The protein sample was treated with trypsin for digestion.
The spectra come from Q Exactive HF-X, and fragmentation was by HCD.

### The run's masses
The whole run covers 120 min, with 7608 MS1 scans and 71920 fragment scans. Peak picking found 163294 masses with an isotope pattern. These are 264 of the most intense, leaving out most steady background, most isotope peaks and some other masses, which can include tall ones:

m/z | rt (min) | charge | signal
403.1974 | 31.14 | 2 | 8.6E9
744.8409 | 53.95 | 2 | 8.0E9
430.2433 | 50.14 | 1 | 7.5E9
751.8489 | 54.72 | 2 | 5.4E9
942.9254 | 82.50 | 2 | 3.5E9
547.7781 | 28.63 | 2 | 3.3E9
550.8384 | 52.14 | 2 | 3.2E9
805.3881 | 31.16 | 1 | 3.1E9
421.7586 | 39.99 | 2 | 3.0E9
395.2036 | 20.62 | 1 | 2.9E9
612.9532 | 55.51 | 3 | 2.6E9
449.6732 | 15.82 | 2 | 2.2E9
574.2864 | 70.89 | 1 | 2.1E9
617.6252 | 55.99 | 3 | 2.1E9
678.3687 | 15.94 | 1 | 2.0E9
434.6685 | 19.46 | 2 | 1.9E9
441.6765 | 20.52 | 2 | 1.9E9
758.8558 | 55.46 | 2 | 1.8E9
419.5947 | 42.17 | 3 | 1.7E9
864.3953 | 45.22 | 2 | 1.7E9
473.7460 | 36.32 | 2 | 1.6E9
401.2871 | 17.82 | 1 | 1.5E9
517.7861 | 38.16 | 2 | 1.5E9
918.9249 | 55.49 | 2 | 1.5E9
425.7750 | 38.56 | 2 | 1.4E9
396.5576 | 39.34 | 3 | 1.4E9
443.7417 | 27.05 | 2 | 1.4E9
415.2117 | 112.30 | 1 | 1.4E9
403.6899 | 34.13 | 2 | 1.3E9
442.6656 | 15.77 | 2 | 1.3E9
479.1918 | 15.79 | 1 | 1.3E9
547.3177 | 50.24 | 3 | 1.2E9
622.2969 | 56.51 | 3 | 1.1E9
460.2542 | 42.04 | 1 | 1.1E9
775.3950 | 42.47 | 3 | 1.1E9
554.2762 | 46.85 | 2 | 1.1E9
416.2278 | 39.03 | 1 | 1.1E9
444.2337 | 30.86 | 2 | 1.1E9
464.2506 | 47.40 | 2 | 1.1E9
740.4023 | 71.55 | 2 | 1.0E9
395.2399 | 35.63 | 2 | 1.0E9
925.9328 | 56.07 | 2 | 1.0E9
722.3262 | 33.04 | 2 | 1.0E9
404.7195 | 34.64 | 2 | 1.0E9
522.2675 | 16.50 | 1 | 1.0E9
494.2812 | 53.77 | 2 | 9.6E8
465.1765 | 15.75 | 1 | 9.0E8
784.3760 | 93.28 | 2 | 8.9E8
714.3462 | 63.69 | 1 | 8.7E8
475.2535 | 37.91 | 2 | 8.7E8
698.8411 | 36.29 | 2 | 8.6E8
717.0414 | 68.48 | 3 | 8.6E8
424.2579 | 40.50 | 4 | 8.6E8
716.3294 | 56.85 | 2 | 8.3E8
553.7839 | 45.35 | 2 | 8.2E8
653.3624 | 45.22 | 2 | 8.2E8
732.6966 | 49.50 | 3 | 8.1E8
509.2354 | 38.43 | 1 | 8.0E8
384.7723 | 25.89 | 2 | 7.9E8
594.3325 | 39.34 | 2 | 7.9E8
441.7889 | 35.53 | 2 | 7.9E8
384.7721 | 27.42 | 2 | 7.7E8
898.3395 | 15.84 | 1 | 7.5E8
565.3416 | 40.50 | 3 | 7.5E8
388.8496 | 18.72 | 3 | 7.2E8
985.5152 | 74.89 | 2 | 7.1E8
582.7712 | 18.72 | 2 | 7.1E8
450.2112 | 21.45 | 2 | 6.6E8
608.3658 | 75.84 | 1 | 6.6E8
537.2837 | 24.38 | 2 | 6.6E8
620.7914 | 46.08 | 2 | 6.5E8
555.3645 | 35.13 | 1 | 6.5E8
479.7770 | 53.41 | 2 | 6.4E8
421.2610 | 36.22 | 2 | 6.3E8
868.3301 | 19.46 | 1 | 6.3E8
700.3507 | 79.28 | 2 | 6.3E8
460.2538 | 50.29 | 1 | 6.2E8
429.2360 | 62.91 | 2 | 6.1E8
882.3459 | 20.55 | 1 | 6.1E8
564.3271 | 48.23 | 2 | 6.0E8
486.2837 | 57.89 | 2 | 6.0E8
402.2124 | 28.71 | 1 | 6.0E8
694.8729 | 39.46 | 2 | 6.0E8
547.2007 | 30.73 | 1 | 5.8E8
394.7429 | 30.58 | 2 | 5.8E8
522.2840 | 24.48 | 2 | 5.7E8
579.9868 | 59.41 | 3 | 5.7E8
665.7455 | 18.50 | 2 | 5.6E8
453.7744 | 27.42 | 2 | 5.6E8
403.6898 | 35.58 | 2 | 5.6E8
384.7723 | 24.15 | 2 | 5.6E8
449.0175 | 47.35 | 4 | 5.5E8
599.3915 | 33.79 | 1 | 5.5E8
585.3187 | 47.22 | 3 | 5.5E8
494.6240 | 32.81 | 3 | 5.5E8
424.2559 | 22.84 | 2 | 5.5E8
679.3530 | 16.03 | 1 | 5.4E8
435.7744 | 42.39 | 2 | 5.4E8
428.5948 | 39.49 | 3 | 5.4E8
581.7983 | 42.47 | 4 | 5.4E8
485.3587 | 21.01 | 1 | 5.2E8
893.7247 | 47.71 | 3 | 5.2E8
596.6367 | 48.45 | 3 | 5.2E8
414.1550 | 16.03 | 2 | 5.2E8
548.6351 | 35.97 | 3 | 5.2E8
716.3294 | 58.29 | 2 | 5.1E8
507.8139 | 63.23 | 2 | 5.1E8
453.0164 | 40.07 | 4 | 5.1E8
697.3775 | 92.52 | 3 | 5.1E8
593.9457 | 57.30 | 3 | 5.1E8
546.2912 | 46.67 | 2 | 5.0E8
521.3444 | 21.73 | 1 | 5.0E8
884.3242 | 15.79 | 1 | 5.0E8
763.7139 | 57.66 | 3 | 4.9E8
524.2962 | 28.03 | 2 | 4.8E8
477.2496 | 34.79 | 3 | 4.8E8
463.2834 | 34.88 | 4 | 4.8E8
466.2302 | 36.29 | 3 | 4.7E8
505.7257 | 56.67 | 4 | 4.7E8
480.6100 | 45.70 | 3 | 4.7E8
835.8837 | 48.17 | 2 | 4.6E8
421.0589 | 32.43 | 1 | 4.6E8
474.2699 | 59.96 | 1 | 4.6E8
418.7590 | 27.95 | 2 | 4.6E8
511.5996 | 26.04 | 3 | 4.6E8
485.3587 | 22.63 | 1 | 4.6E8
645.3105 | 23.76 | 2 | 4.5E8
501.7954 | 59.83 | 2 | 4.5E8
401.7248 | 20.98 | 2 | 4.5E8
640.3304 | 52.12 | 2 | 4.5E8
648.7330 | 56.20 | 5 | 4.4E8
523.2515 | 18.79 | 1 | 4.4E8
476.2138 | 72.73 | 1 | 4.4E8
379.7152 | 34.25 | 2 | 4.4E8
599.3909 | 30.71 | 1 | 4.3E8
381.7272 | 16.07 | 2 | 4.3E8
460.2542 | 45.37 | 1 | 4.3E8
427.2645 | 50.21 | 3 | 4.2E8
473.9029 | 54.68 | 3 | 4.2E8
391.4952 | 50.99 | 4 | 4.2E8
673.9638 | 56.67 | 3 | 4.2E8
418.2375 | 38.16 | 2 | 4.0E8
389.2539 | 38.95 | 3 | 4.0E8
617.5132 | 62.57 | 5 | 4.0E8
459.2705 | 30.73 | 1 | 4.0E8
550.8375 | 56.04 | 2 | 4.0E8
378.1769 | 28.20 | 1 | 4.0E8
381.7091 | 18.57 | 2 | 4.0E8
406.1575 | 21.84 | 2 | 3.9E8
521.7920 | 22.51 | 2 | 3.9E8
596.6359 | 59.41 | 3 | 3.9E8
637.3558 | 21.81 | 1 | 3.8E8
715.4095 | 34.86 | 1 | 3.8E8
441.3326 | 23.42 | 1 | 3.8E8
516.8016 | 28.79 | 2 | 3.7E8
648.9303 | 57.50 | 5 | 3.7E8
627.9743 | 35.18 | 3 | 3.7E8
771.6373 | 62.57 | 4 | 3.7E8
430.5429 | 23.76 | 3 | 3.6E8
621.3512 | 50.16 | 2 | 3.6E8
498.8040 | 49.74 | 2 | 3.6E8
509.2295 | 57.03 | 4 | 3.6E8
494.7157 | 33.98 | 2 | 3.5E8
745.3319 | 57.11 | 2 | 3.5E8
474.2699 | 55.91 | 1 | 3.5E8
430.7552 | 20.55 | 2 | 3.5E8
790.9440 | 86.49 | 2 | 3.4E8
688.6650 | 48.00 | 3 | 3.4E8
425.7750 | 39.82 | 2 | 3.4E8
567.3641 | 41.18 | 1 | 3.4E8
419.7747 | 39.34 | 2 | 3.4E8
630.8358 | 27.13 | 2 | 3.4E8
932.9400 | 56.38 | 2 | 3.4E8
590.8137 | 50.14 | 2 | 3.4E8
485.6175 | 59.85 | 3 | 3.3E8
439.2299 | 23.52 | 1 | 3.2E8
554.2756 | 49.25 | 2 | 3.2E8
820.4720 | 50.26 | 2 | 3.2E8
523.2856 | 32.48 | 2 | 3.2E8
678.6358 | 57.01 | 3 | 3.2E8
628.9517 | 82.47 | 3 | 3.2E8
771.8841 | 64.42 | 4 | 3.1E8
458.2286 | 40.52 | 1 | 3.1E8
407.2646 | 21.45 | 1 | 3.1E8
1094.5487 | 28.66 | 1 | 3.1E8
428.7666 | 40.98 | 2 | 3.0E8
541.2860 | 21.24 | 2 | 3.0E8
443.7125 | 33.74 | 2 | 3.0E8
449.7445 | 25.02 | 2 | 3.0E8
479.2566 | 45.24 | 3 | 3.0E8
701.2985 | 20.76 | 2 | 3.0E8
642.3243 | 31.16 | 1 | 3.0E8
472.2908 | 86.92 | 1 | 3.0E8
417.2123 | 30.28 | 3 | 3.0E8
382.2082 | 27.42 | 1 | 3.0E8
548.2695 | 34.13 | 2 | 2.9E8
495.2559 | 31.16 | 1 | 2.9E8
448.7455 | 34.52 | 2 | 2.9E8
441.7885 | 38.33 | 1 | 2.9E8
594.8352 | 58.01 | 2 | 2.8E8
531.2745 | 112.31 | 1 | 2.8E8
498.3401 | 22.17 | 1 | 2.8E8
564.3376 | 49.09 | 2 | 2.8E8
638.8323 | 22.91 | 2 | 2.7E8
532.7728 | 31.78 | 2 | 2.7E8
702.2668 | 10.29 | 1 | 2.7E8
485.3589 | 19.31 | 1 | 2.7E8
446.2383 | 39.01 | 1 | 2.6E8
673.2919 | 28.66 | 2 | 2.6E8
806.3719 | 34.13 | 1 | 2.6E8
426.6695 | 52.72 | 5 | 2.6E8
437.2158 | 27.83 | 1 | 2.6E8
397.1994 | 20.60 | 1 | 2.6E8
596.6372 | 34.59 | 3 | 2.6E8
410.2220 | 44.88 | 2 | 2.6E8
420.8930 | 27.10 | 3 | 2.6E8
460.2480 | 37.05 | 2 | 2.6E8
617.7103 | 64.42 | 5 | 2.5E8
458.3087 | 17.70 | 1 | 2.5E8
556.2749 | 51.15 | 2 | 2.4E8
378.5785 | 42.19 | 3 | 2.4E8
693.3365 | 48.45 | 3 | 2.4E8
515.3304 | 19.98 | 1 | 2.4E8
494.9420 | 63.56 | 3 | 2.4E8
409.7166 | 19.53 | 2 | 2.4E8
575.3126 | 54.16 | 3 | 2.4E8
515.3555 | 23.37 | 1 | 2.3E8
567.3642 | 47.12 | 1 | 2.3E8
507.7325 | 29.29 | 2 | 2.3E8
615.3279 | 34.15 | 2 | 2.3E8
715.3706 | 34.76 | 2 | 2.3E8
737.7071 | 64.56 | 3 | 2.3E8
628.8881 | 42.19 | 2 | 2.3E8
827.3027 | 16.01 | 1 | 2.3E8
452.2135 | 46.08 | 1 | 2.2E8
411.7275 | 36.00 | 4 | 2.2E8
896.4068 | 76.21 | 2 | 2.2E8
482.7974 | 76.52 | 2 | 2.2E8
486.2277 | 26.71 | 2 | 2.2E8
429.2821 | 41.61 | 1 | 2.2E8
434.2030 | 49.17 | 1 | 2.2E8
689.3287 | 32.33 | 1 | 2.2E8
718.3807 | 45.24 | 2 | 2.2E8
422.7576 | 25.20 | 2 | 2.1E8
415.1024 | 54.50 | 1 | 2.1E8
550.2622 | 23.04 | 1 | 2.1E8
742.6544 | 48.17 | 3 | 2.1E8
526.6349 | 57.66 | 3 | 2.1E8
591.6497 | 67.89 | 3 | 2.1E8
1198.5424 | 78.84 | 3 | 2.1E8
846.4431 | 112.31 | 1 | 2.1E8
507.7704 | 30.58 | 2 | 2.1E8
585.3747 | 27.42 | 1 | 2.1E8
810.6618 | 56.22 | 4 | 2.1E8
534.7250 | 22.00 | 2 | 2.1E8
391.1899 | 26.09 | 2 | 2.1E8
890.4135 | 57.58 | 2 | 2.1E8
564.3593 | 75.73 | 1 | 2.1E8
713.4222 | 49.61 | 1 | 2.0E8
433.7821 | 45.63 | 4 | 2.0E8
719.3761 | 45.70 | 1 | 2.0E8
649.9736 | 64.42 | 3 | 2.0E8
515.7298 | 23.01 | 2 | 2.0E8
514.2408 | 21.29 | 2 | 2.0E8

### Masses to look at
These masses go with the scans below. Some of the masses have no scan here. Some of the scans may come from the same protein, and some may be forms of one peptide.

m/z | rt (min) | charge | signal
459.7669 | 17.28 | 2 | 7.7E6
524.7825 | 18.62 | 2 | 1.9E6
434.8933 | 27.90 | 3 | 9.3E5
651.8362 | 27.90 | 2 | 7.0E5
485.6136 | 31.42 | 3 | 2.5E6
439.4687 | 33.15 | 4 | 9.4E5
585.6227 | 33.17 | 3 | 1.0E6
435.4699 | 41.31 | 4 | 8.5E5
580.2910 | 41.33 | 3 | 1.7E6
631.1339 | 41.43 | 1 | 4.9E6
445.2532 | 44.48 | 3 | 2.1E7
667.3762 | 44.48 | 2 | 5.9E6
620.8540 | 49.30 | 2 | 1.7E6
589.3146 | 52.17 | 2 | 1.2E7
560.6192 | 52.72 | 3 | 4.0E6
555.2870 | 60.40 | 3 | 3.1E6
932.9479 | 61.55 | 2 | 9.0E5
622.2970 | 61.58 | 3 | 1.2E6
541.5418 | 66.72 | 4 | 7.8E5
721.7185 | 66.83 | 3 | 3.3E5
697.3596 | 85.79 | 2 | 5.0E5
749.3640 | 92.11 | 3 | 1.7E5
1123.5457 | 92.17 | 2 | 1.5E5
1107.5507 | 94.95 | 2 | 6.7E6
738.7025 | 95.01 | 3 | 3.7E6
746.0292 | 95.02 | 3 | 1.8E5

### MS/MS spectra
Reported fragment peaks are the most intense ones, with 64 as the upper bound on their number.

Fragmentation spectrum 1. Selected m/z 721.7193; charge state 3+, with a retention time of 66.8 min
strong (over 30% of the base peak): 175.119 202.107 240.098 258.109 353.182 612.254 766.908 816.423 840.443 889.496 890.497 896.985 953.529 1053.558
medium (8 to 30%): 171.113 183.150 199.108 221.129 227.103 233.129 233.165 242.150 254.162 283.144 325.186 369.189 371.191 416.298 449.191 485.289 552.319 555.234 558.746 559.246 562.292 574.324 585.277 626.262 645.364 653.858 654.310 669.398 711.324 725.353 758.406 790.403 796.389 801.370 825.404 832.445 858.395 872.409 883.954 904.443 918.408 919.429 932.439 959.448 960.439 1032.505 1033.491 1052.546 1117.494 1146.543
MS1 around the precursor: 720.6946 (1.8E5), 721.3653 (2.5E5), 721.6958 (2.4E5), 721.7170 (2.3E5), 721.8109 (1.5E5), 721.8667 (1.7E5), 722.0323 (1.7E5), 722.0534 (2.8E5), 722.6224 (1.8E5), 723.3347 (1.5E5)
Best match: EQIIFPEIEYDKVDR(+14.02)VR
Match probability: 50%
Not ruled out: EQIIFPEIEYDK(+14.02)VDRVR (prob. 40%)
Localization is not certain.
Annotation (top candidate): 175.12 (y1); 240.10 (b2-H2O); 258.11 (b2); 353.18 (b3-H2O); 371.19 (b3); 653.86 (y10^2); 766.91 (y12^2); 840.44 (y13^2); 896.99 (y14^2); 953.53 (y15^2)

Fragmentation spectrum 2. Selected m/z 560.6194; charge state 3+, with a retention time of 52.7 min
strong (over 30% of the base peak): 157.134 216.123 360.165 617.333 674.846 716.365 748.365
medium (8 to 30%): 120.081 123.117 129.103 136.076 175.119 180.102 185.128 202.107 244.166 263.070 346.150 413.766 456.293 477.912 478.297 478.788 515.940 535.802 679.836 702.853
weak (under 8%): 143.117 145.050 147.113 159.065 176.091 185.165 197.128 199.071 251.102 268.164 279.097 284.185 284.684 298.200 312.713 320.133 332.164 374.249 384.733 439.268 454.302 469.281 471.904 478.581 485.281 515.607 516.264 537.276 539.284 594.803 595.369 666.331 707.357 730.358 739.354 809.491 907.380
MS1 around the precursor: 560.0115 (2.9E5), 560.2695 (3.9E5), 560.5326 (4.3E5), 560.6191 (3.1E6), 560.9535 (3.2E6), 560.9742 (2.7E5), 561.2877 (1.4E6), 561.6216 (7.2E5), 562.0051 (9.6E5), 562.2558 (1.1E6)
Best match: ALM(+15.99)DYDETLRPALR
Match probability: 99%
Annotation: 136.08 (immonium Y); 157.13 (a2); 175.12 (y1); 185.13 (b2); 251.10 (DY-CO internal); 263.07 (M(+15.99)D internal); 268.16 (b3-CH4SO); 279.10 (DY internal); 332.16 (b3); 413.77 (y7^2); 439.27 (y4-NH3); 456.29 (y4); 469.28 (y8-H2O^2); 535.80 (y9^2); 539.28 (parent-CH4SO^3); 595.37 (y5-NH3); 617.33 (y10^2); 666.33 (y11-NH3^2); 674.85 (y11^2); 716.37 (y12-CH4SO^2); 739.35 (y12-H2O^2); 748.37 (y12^2)

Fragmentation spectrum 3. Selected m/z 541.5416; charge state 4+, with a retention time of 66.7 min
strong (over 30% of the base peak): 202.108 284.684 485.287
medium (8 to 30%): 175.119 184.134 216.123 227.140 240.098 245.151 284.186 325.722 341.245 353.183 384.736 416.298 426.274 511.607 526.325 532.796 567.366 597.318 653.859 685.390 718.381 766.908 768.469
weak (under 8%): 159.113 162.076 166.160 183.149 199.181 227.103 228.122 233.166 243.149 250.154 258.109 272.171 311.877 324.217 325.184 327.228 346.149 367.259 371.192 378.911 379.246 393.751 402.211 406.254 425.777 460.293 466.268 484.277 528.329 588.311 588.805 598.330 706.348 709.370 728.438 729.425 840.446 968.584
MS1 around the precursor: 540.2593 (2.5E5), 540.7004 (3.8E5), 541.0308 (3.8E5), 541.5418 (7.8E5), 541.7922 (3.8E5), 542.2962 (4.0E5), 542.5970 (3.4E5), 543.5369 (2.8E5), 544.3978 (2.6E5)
Best match: EQIIFPEIEYDKVDR(+14.02)VR
Match probability: 55%
Not ruled out: EQIIFPEIEYDK(+14.02)VDRVR (prob. 40%)
Localization is not certain.
Annotation (top candidate): 175.12 (y1); 240.10 (b2-H2O); 258.11 (b2); 353.18 (b3-H2O); 371.19 (b3); 393.75 (y6^2); 466.27 (b4-H2O); 484.28 (b4); 511.61 (y12^3); 532.80 (y8^2); 588.31 (y9-H2O^2); 588.81 (y9-NH3^2); 597.32 (y9^2); 598.33 (y14^3); 653.86 (y10^2); 709.37 (y11-H2O^2); 718.38 (y11^2); 766.91 (y12^2); 840.45 (y13^2)

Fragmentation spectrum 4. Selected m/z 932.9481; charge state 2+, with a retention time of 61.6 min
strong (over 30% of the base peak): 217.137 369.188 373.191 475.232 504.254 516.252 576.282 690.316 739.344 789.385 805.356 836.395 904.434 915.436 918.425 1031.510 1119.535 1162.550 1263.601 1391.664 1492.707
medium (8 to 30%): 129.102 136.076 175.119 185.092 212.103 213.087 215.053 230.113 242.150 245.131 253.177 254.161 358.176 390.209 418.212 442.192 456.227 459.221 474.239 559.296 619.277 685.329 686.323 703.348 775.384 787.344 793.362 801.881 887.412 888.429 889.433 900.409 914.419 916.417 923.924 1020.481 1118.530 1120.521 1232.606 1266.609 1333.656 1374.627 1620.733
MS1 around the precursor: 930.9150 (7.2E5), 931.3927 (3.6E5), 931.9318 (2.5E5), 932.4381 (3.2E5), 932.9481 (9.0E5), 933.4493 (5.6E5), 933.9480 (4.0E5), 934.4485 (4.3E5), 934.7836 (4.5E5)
Best match: MIQTQTMLEVADNSGAR
Match probability: 99%
Annotation: 175.12 (y1); 212.10 (QT-H2O internal); 217.14 (a2); 230.11 (QT internal); 242.15 (IQ internal); 245.13 (b2); 373.19 (b3); 390.21 (y4); 456.23 (b4-H2O); 459.22 (QTQT internal); 474.24 (b4); 504.25 (y5); 619.28 (y6); 685.33 (b6-H2O); 686.32 (b6-NH3); 690.32 (y7); 703.35 (b6); 789.39 (y8); 801.88 (y15-H2O^2); 900.41 (y9-H2O); 918.43 (y9); 1031.51 (y10); 1162.55 (y11); 1263.60 (y12); 1374.63 (y13-NH3); 1391.66 (y13); 1492.71 (y14)

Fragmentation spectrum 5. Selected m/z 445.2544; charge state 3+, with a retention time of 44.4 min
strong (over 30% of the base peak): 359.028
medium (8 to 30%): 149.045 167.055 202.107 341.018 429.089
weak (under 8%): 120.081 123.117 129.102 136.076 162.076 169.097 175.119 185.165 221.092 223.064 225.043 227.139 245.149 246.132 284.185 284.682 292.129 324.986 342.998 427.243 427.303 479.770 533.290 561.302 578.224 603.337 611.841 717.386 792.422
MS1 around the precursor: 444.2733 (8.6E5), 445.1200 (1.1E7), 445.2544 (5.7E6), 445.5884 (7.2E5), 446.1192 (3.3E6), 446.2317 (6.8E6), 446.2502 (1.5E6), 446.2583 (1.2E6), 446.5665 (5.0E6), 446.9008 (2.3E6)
Best match: IVYGALDKVAER
Match probability: 90%
Annotation: 136.08 (immonium Y); 175.12 (y1); 185.17 (a2); 479.77 (y9^2); 561.30 (y10^2); 717.39 (y6)

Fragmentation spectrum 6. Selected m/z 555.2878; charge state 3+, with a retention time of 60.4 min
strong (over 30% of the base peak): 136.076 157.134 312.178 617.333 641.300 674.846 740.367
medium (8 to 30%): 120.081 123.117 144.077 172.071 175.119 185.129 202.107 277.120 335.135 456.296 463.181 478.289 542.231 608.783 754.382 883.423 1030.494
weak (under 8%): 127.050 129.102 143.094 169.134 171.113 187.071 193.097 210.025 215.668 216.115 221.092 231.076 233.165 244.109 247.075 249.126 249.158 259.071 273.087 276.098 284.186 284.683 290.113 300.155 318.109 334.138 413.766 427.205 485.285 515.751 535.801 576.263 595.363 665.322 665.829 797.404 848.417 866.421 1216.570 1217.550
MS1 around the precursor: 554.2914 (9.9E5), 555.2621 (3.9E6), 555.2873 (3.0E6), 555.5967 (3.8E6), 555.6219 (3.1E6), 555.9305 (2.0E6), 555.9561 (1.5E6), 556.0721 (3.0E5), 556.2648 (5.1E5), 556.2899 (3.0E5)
Relative to scan 2, the neutral mass is about 15.99 Da lighter. Recurring here: that scan's b2, y1, y4, y7^2, y9^2, y10^2 and y11^2. Shifted by that mass, divided by the ion's charge: that scan's y12^2 to 740.37.
Best match: ALMDYDETLRPALR
Match probability: 99%
Annotation: 136.08 (immonium Y); 157.13 (a2); 175.12 (y1); 185.13 (b2); 247.08 (MD internal); 413.77 (y7^2); 456.30 (y4); 478.29 (y8^2); 535.80 (y9^2); 595.36 (y5-NH3); 617.33 (y10^2); 674.85 (y11^2); 740.37 (y12^2)

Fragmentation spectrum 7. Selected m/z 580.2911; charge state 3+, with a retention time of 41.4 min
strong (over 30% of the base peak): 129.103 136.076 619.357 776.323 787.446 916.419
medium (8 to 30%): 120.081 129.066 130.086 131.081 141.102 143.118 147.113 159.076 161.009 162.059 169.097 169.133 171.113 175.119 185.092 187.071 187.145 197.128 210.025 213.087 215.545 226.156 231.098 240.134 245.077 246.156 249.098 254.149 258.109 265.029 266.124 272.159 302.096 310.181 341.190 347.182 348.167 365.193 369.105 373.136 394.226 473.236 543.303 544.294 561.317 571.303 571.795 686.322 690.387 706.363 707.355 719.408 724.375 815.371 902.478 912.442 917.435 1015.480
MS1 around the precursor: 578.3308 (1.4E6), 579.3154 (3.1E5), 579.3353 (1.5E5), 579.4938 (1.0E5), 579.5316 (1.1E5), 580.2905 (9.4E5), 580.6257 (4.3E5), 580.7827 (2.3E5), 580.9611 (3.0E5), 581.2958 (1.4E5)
Best match: QHVPVYVTEDMVGHK
Match probability: 99%
Annotation: 129.10 (y1-H2O); 130.09 (y1-NH3); 136.08 (immonium Y); 147.11 (y1); 249.10 (b2-NH3); 266.12 (b2); 272.16 (b5-H2O^2); 341.19 (y3); 347.18 (b3-H2O); 348.17 (b3-NH3); 365.19 (b3); 543.30 (b5-H2O); 544.29 (b5-NH3); 561.32 (b5); 571.30 (y5); 686.32 (y6); 706.36 (b6-H2O); 707.36 (b6-NH3); 724.38 (b6); 815.37 (y7); 916.42 (y8); 1015.48 (y9)

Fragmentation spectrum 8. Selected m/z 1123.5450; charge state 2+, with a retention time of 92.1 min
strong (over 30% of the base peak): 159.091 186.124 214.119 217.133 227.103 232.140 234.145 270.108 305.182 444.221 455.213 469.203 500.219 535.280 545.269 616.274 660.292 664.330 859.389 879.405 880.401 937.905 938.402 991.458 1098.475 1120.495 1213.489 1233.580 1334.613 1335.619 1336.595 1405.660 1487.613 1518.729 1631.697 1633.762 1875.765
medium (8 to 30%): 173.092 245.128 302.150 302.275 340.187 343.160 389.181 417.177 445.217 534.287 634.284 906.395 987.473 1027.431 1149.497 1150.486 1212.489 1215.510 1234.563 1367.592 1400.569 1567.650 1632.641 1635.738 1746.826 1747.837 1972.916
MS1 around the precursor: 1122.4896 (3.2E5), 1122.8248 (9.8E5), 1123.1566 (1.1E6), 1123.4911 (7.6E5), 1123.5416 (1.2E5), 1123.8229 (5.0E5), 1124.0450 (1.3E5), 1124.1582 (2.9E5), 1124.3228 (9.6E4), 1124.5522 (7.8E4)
Best match: TATPEIDLATLEW(+31.99)IDTPDGR
Match probability: 90%
Annotation: 159.09 (immonium W); 173.09 (b2); 232.14 (y2); 270.11 (PDG internal); 340.19 (PEI internal); 444.22 (y4); 455.21 (PEID internal); 545.27 (y5); 660.29 (y6); 991.46 (y8); 1120.50 (y9); 1233.58 (y10); 1334.61 (y11); 1335.62 (y11 13C); 1405.66 (y12); 1518.73 (y13); 1633.76 (y14); 1746.83 (y15); 1747.84 (y15 13C); 1972.92 (y17)

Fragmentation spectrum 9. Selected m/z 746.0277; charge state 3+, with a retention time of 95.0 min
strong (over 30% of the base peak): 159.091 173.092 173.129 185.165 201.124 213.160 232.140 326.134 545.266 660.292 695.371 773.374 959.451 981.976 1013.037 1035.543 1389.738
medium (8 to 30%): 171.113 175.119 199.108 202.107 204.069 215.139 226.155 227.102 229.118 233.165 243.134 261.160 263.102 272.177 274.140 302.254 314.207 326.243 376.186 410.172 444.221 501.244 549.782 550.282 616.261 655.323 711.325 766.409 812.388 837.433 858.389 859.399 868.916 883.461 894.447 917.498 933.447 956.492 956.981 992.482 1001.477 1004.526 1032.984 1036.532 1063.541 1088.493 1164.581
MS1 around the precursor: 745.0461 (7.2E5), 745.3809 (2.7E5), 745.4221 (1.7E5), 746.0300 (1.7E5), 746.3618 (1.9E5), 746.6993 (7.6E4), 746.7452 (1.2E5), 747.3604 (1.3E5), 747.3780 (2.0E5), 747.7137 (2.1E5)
Relative to scan 8, the neutral mass is about 10.01 Da lighter. Shared peaks include that scan's b2, y2, y4, y5 and y6.
Best match: TATPEIDLATLEWIDTPDGR, carrying a sodium ion in place of a proton (+21.982 Da) at an undetermined site
Match probability: 90%
Annotation: 159.09 (immonium W); 173.09 (b2); 175.12 (y1); 232.14 (y2); 274.14 (b3); 444.22 (y4); 545.27 (y5); 660.29 (y6); 773.37 (y7); 812.39 (y14^2); 868.92 (y15^2); 933.45 (y16^2); 959.45 (y8); 981.98 (y17^2); 1088.49 (y9)

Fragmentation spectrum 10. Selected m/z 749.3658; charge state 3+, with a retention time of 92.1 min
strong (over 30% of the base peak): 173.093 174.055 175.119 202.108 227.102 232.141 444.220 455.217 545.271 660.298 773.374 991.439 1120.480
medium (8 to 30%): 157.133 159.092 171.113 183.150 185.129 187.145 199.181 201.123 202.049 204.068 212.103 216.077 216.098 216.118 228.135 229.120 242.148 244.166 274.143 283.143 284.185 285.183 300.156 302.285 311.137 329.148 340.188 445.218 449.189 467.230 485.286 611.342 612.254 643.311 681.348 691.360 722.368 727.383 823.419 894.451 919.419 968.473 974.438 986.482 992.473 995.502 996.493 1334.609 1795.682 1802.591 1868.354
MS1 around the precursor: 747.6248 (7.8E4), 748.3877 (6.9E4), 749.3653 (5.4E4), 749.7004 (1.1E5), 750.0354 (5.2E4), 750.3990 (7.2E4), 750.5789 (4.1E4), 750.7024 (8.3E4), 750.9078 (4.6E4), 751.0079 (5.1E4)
The same neutral mass as scan 8, in a different charge state and at about the same time. The peaks in common include scan 8's b2, y2, y4, y5, y6, y8, y9 and y11.
Best match: TATPEIDLATLEW(+31.99)IDTPDGR
Match probability: 90%
Annotation: 157.13 (LA-CO internal); 159.09 (immonium W); 173.09 (b2); 175.12 (y1); 185.13 (LA internal); 201.12 (ID-CO internal); 227.10 (PE internal); 229.12 (ID internal); 232.14 (y2); 274.14 (b3); 300.16 (DLA internal); 340.19 (PEI internal); 444.22 (y4); 455.22 (PEID internal); 545.27 (y5); 660.30 (y6); 773.37 (y7); 823.42 (b8-H2O); 894.45 (b9-H2O); 974.44 (y8-NH3); 991.44 (y8); 995.50 (b10-H2O); 1120.48 (y9); 1334.61 (y11)

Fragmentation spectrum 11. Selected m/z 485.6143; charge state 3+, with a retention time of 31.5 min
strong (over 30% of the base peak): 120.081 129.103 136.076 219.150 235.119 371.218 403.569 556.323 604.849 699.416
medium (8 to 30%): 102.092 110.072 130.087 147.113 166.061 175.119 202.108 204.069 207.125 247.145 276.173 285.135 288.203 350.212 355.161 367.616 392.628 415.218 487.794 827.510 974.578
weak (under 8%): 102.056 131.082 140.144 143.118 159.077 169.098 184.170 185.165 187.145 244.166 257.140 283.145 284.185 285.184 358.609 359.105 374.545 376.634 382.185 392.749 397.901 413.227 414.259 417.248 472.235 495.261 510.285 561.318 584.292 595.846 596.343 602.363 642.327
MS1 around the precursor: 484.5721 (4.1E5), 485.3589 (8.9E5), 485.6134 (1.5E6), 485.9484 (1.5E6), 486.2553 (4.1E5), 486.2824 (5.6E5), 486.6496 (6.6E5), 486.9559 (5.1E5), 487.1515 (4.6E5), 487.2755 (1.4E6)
Best match: FVPHFKPGKELR
Match probability: 99%
Annotation: 102.06 (immonium E); 110.07 (immonium H); 120.08 (immonium F); 175.12 (y1); 207.13 (PH-CO internal); 219.15 (a2); 235.12 (PH internal); 247.15 (b2); 257.14 (HF-CO internal); 276.17 (FK internal); 285.14 (HF internal); 288.20 (y2); 350.21 (y6^2); 371.22 (y9^3); 382.19 (PHF internal); 403.57 (y10^3); 413.23 (HFK internal); 414.26 (y7^2); 417.25 (y3); 487.79 (y8^2); 510.29 (PHFK internal); 556.32 (y9^2); 595.85 (y10-H2O^2); 596.34 (y10-H2O^2 13C); 602.36 (y5); 604.85 (y10^2); 699.42 (y6); 827.51 (y7); 974.58 (y8)

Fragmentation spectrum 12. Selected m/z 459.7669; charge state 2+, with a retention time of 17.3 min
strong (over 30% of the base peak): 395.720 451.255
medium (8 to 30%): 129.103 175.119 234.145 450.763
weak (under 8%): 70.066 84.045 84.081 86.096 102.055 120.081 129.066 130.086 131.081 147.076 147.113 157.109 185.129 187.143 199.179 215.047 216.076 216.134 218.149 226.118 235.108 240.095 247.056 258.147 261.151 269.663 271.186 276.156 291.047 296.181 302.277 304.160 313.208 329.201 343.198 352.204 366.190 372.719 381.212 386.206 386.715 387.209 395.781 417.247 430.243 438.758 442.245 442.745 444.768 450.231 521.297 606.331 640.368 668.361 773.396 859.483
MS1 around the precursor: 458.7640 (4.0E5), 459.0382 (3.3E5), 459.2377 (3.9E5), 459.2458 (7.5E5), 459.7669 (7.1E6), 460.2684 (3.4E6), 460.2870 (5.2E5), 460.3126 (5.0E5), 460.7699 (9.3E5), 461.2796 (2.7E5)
Best match: RRPQFSK
Match probability: 45%
Annotation: 70.07 (immonium P); 84.05 (immonium Q-NH3); 84.08 (immonium K-NH3); 120.08 (immonium F); 129.10 (y1-H2O); 130.09 (y1-NH3); 147.11 (y1); 216.13 (y2-H2O); 234.15 (y2); 261.15 (b4-NH3^2); 269.66 (b4^2); 296.18 (b2-NH3); 313.21 (b2); 343.20 (b5^2); 381.21 (y3); 386.72 (b6^2); 450.76 (parent-H2O^2); 451.26 (parent-NH3^2); 521.30 (b4-NH3); 606.33 (y5); 668.36 (b5-NH3)

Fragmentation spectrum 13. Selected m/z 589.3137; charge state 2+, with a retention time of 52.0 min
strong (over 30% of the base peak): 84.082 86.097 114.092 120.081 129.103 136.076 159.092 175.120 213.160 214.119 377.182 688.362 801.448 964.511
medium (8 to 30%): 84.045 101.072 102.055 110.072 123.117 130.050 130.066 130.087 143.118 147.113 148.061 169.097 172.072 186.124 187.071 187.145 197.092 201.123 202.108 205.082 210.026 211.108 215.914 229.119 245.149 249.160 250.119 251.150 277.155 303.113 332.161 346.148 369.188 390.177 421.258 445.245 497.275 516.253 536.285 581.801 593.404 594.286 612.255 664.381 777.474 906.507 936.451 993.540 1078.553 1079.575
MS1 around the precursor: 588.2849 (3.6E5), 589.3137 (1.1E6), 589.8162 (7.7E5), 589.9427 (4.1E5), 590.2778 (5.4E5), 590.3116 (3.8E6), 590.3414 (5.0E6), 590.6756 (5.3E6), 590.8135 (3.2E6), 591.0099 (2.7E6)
Best match: VNYLVRVEGE
Match probability: 99%
Annotation: 84.05 (immonium E-H2O); 86.10 (immonium L/I); 102.06 (immonium E); 130.05 (y1-H2O); 136.08 (immonium Y); 148.06 (y1); 186.12 (a2); 187.07 (y2-H2O); 197.09 (b2-NH3); 201.12 (VE-CO internal); 205.08 (y2); 211.11 (VE-H2O internal); 213.16 (LV internal); 214.12 (b2); 229.12 (VE internal); 249.16 (YL-CO internal); 277.16 (YL internal); 377.18 (b3); 688.36 (y6); 801.45 (y7); 964.51 (y8); 1078.55 (y9)
Likely also present: WSELKDFVR, charge 2, m/z 590.31; its peaks: 175.12 (y1); 421.26 (y3); 536.29 (y4); 664.38 (y5); 906.51 (y7); 993.54 (y8)

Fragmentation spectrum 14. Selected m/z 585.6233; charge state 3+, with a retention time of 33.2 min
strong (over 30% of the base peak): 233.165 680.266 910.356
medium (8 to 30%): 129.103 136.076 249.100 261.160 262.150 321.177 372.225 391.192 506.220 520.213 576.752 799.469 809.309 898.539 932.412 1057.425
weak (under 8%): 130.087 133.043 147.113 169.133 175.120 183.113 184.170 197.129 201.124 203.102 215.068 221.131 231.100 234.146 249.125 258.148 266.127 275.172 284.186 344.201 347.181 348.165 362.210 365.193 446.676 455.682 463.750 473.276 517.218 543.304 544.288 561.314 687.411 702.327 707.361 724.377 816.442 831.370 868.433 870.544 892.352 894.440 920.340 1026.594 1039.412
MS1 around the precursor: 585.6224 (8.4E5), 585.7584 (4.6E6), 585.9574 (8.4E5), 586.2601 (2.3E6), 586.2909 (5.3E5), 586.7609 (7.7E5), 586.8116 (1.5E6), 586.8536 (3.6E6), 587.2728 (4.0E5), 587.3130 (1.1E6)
Compared with scan 7, this peptide measures about 16.00 Da heavier. Recurring here: that scan's b2, b3, b5, b6 and y1. Moved by the same mass: that scan's y6 to 702.33, y7 to 831.37, y8 to 932.41.
Best match: QHVPVYVTEDM(+15.99)VGHK
Match probability: 99%
Annotation: 129.10 (y1-H2O); 130.09 (y1-NH3); 136.08 (immonium Y); 147.11 (y1); 249.10 (b2-NH3); 266.13 (b2); 347.18 (b3-H2O); 348.17 (b3-NH3); 365.19 (b3); 543.30 (b5-H2O); 544.29 (b5-NH3); 561.31 (b5); 702.33 (y6); 707.36 (b6-NH3); 724.38 (b6); 831.37 (y7); 932.41 (y8)

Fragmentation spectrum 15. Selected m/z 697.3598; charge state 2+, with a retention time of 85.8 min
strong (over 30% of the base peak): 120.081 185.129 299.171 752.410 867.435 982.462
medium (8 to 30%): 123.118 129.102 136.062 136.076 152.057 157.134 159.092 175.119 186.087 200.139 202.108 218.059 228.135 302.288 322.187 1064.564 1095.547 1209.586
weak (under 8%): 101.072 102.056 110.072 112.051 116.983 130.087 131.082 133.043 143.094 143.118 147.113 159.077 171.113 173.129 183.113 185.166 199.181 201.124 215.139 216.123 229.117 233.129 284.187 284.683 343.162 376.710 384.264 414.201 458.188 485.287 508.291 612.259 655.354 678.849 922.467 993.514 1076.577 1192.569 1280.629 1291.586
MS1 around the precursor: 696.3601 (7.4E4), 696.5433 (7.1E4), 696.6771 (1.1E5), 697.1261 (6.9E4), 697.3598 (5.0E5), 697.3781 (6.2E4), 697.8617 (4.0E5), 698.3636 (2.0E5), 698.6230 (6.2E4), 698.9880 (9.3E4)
Best match: LANLDDPFSVFR
Match probability: 99%
Annotation: 120.08 (immonium F); 157.13 (a2); 175.12 (y1); 185.13 (b2); 186.09 (AN internal); 200.14 (NL-CO internal); 201.12 (LD-CO internal); 228.14 (NL internal); 229.12 (LD internal); 299.17 (b3); 322.19 (y2); 343.16 (NLD internal); 376.71 (y6^2); 414.20 (ANLD internal); 458.19 (NLDD internal); 508.29 (y4); 655.35 (y5); 752.41 (y6); 867.44 (y7); 982.46 (y8); 1095.55 (y9); 1192.57 (y10-NH3); 1209.59 (y10); 1280.63 (y11)

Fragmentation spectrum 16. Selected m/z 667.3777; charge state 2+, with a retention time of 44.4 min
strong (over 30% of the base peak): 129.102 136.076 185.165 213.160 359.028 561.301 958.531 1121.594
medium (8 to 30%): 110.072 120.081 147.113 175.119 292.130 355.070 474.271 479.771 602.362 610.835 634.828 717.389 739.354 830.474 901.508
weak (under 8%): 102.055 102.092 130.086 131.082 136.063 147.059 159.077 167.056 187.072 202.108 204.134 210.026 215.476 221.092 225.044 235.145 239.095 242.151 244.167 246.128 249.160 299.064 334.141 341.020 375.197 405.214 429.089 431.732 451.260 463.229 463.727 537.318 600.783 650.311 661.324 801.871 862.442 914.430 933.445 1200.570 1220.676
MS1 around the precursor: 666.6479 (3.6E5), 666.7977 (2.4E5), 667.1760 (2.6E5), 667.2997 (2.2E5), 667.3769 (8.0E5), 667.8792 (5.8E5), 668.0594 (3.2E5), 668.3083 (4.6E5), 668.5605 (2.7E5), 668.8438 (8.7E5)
The same neutral mass as scan 5, in a different charge state and at about the same time. Recurring here: scan 5's y1, y6, y9^2 and y10^2.
Best match: IVYGALDKVAER
Match probability: 99%
Annotation: 102.06 (immonium E); 136.08 (immonium Y); 175.12 (y1); 185.17 (a2); 213.16 (b2); 221.09 (YG internal); 242.15 (GAL internal); 292.13 (YGA internal); 375.20 (y3); 405.21 (YGAL internal); 451.26 (y8^2); 474.27 (y4); 479.77 (y9^2); 561.30 (y10^2); 602.36 (y5); 610.84 (y11^2); 717.39 (y6); 830.47 (y7); 901.51 (y8); 958.53 (y9); 1121.59 (y10); 1220.68 (y11)

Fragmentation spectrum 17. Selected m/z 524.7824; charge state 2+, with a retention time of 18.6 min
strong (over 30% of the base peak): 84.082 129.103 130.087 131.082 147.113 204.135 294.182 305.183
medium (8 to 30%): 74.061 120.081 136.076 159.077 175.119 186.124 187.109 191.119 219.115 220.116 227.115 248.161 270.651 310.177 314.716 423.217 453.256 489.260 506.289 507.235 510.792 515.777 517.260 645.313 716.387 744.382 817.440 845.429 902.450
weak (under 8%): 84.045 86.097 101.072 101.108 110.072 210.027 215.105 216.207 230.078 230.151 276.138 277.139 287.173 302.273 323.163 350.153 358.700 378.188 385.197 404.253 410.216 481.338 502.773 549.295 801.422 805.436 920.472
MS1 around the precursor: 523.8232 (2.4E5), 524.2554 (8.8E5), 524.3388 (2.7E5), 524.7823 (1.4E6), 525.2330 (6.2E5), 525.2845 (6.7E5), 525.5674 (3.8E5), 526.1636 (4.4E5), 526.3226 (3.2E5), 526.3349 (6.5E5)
Best match: SRVC(+71.04)QVTGK
Match probability: 75%
Annotation: 74.06 (immonium T); 84.05 (immonium Q-NH3); 84.08 (immonium K-NH3); 101.07 (immonium Q); 101.11 (immonium K); 129.10 (y1-H2O); 130.09 (y1-NH3); 147.11 (y1); 186.12 (y2-H2O); 187.11 (y2-NH3); 204.14 (y2); 227.12 (b2-NH3); 287.17 (y3-H2O); 305.18 (y3); 323.16 (b5^2); 404.25 (y4); 423.22 (b7^2); 489.26 (a4); 515.78 (parent-H2O^2); 517.26 (b4); 645.31 (b5); 716.39 (a6); 744.38 (b6); 805.44 (y7); 817.44 (a7); 845.43 (b7); 902.45 (b8)

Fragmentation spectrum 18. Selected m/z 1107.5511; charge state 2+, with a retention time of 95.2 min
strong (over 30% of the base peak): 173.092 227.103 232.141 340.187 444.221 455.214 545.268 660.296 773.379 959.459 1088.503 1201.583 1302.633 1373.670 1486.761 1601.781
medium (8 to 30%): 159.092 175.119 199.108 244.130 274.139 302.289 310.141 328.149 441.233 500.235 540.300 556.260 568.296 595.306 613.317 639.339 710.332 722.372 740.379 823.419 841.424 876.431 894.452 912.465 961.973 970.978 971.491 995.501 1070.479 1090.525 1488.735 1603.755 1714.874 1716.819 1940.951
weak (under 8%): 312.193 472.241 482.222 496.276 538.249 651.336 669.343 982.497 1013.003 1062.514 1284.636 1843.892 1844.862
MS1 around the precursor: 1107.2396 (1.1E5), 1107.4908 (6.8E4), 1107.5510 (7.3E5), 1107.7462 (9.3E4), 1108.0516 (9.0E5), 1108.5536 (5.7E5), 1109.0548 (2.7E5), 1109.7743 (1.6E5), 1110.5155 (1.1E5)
Relative to scan 9, the neutral mass is about 21.97 Da lighter. The peaks in common include scan 9's y1, y2, y4, y5, y6, y7, y8 and y9. Moved by the same mass, divided by the ion's charge: scan 9's y17^2 to 970.98.
Best match: TATPEIDLATLEWIDTPDGR
Match probability: 99%
Annotation: 159.09 (immonium W); 173.09 (b2); 175.12 (y1); 199.11 (TP internal); 227.10 (PE internal); 232.14 (y2); 274.14 (b3); 310.14 (TPE-H2O internal); 328.15 (TPE internal); 340.19 (PEI internal); 441.23 (TPEI internal); 444.22 (y4); 455.21 (PEID internal); 472.24 (a5); 482.22 (b5-H2O); 500.24 (b5); 545.27 (y5); 568.30 (PEIDL internal); 595.31 (b6-H2O); 613.32 (b6); 639.34 (PEIDLA internal); 660.30 (y6); 710.33 (b7-H2O); 773.38 (y7); 823.42 (b8-H2O); 841.42 (b8); 894.45 (b9-H2O); 912.47 (b9); 959.46 (y8); 961.97 (y17-H2O^2); 970.98 (y17^2); 995.50 (b10-H2O); 1013.00 (y18-NH3^2); 1070.48 (y9-H2O); 1088.50 (y9); 1201.58 (y10); 1284.64 (y11-H2O); 1302.63 (y11); 1373.67 (y12); 1486.76 (y13); 1601.78 (y14); 1714.87 (y15); 1843.89 (y16); 1940.95 (y17)

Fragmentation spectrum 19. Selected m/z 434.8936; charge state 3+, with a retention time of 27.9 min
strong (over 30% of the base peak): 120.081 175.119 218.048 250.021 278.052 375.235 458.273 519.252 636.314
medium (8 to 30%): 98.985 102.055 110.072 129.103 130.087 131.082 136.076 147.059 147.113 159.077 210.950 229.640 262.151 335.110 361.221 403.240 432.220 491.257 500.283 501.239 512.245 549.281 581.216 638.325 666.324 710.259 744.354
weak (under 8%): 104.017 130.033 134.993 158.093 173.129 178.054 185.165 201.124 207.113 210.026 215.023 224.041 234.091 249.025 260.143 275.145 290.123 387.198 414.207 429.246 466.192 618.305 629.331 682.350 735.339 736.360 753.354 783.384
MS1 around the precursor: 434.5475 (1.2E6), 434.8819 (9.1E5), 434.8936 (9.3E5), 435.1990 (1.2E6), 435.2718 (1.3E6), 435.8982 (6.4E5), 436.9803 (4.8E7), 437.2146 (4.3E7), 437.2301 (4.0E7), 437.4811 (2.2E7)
Best match: TRELEDTPSVR
Match probability: 99%
Annotation: 102.06 (immonium E); 158.09 (y1-NH3); 175.12 (y1); 229.64 (y4^2); 361.22 (y3); 387.20 (b3); 458.27 (y4); 500.28 (b4); 629.33 (b5); 744.35 (b6)

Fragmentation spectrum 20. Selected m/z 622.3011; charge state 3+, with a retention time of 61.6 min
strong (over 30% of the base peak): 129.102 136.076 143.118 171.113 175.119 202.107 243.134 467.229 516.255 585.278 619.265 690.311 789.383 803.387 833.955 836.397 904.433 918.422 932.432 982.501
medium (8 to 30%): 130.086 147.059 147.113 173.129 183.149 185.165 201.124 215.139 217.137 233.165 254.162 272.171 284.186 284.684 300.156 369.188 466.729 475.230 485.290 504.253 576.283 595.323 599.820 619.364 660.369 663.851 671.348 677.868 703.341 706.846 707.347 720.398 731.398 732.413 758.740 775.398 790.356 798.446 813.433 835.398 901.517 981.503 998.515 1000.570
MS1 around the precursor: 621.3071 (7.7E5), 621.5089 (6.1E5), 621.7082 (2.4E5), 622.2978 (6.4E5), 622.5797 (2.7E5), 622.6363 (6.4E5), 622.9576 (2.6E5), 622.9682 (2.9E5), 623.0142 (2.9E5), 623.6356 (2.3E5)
Same neutral mass as scan 4, in a different charge state and at about the same time. Shared peaks include that scan's b6, y1, y5, y6, y7, y8 and y9.
Best match: MIQTQTMLEVADNSGAR
Match probability: 90%
Annotation: 175.12 (y1); 217.14 (a2); 300.16 (EVA internal); 504.25 (y5); 516.26 (y10^2); 619.27 (y6); 690.31 (y7); 703.34 (b6); 789.38 (y8); 918.42 (y9)

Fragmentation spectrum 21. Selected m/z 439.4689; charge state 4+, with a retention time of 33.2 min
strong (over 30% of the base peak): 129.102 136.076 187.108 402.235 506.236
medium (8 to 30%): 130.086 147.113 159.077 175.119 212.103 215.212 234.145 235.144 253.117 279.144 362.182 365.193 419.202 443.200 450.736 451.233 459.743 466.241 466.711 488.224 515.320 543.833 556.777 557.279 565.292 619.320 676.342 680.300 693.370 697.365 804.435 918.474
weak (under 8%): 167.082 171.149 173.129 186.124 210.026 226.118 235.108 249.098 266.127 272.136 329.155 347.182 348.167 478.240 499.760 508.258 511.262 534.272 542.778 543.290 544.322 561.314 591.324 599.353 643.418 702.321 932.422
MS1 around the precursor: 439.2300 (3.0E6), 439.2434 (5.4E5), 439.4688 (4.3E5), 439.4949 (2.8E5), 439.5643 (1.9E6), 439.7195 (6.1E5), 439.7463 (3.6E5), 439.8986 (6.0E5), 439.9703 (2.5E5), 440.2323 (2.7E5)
Same neutral mass as scan 14, in a different charge state and at about the same time. The peaks in common include scan 14's b2, b3, b5, y1, y6 and y8.
Best match: QHVPVYVTEDM(+15.99)VGHK
Match probability: 90%
Annotation: 129.10 (y1-H2O); 130.09 (y1-NH3); 136.08 (immonium Y); 147.11 (y1); 249.10 (b2-NH3); 266.13 (b2); 347.18 (b3-H2O); 348.17 (b3-NH3); 365.19 (b3); 466.71 (y8^2); 561.31 (b5); 702.32 (y6); 932.42 (y8)

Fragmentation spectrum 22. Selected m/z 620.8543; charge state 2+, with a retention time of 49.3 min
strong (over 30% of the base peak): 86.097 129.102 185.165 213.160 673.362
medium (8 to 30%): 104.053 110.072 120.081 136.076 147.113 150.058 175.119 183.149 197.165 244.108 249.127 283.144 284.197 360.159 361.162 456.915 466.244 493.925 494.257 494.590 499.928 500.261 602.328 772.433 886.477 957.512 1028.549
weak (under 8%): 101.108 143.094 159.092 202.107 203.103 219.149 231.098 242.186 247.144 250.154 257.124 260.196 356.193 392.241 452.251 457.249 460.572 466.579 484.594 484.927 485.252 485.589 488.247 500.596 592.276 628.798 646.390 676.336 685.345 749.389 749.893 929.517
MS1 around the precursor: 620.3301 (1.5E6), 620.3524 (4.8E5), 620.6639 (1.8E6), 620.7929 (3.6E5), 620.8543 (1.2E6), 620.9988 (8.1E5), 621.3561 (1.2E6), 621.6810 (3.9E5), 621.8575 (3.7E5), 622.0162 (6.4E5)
Best match: LVAANVAGQLER
Match probability: 99%
Annotation: 86.10 (immonium L/I); 175.12 (y1); 185.17 (a2); 213.16 (b2); 257.12 (AAN internal); 284.20 (b3); 356.19 (VAAN internal); 452.25 (b5-NH3); 602.33 (y5); 673.36 (y6); 772.43 (y7); 886.48 (y8); 957.51 (y9); 1028.55 (y10)

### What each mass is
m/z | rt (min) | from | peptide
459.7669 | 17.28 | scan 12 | RRPQFSK (only a guess)
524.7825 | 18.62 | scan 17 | SRVC(+71.04)QVTGK (uncertain)
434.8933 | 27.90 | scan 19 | TRELEDTPSVR
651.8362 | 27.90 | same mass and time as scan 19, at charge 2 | TRELEDTPSVR
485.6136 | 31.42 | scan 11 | FVPHFKPGKELR
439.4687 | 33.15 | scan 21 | QHVPVYVTEDM(+15.99)VGHK
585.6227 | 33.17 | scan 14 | QHVPVYVTEDM(+15.99)VGHK
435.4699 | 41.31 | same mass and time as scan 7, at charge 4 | QHVPVYVTEDMVGHK
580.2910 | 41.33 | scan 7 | QHVPVYVTEDMVGHK
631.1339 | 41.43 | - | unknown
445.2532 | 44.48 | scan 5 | IVYGALDKVAER
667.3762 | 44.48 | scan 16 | IVYGALDKVAER
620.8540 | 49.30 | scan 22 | LVAANVAGQLER
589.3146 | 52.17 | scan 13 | VNYLVRVEGE
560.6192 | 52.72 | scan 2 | ALM(+15.99)DYDETLRPALR
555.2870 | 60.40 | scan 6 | ALMDYDETLRPALR
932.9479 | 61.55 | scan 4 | MIQTQTMLEVADNSGAR
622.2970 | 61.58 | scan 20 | MIQTQTMLEVADNSGAR
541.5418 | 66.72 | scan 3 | EQIIFPEIEYDKVDR(+14.02)VR (site uncertain)
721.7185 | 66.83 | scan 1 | EQIIFPEIEYDKVDR(+14.02)VR (site uncertain)
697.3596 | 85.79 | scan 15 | LANLDDPFSVFR
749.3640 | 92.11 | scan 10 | TATPEIDLATLEW(+31.99)IDTPDGR
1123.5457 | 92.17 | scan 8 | TATPEIDLATLEW(+31.99)IDTPDGR
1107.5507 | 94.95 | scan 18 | TATPEIDLATLEWIDTPDGR
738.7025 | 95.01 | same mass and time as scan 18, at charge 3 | TATPEIDLATLEWIDTPDGR
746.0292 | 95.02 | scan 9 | TATPEIDLATLEWIDTPDGR plus a sodium ion in place of a proton (+21.982 Da), site not determined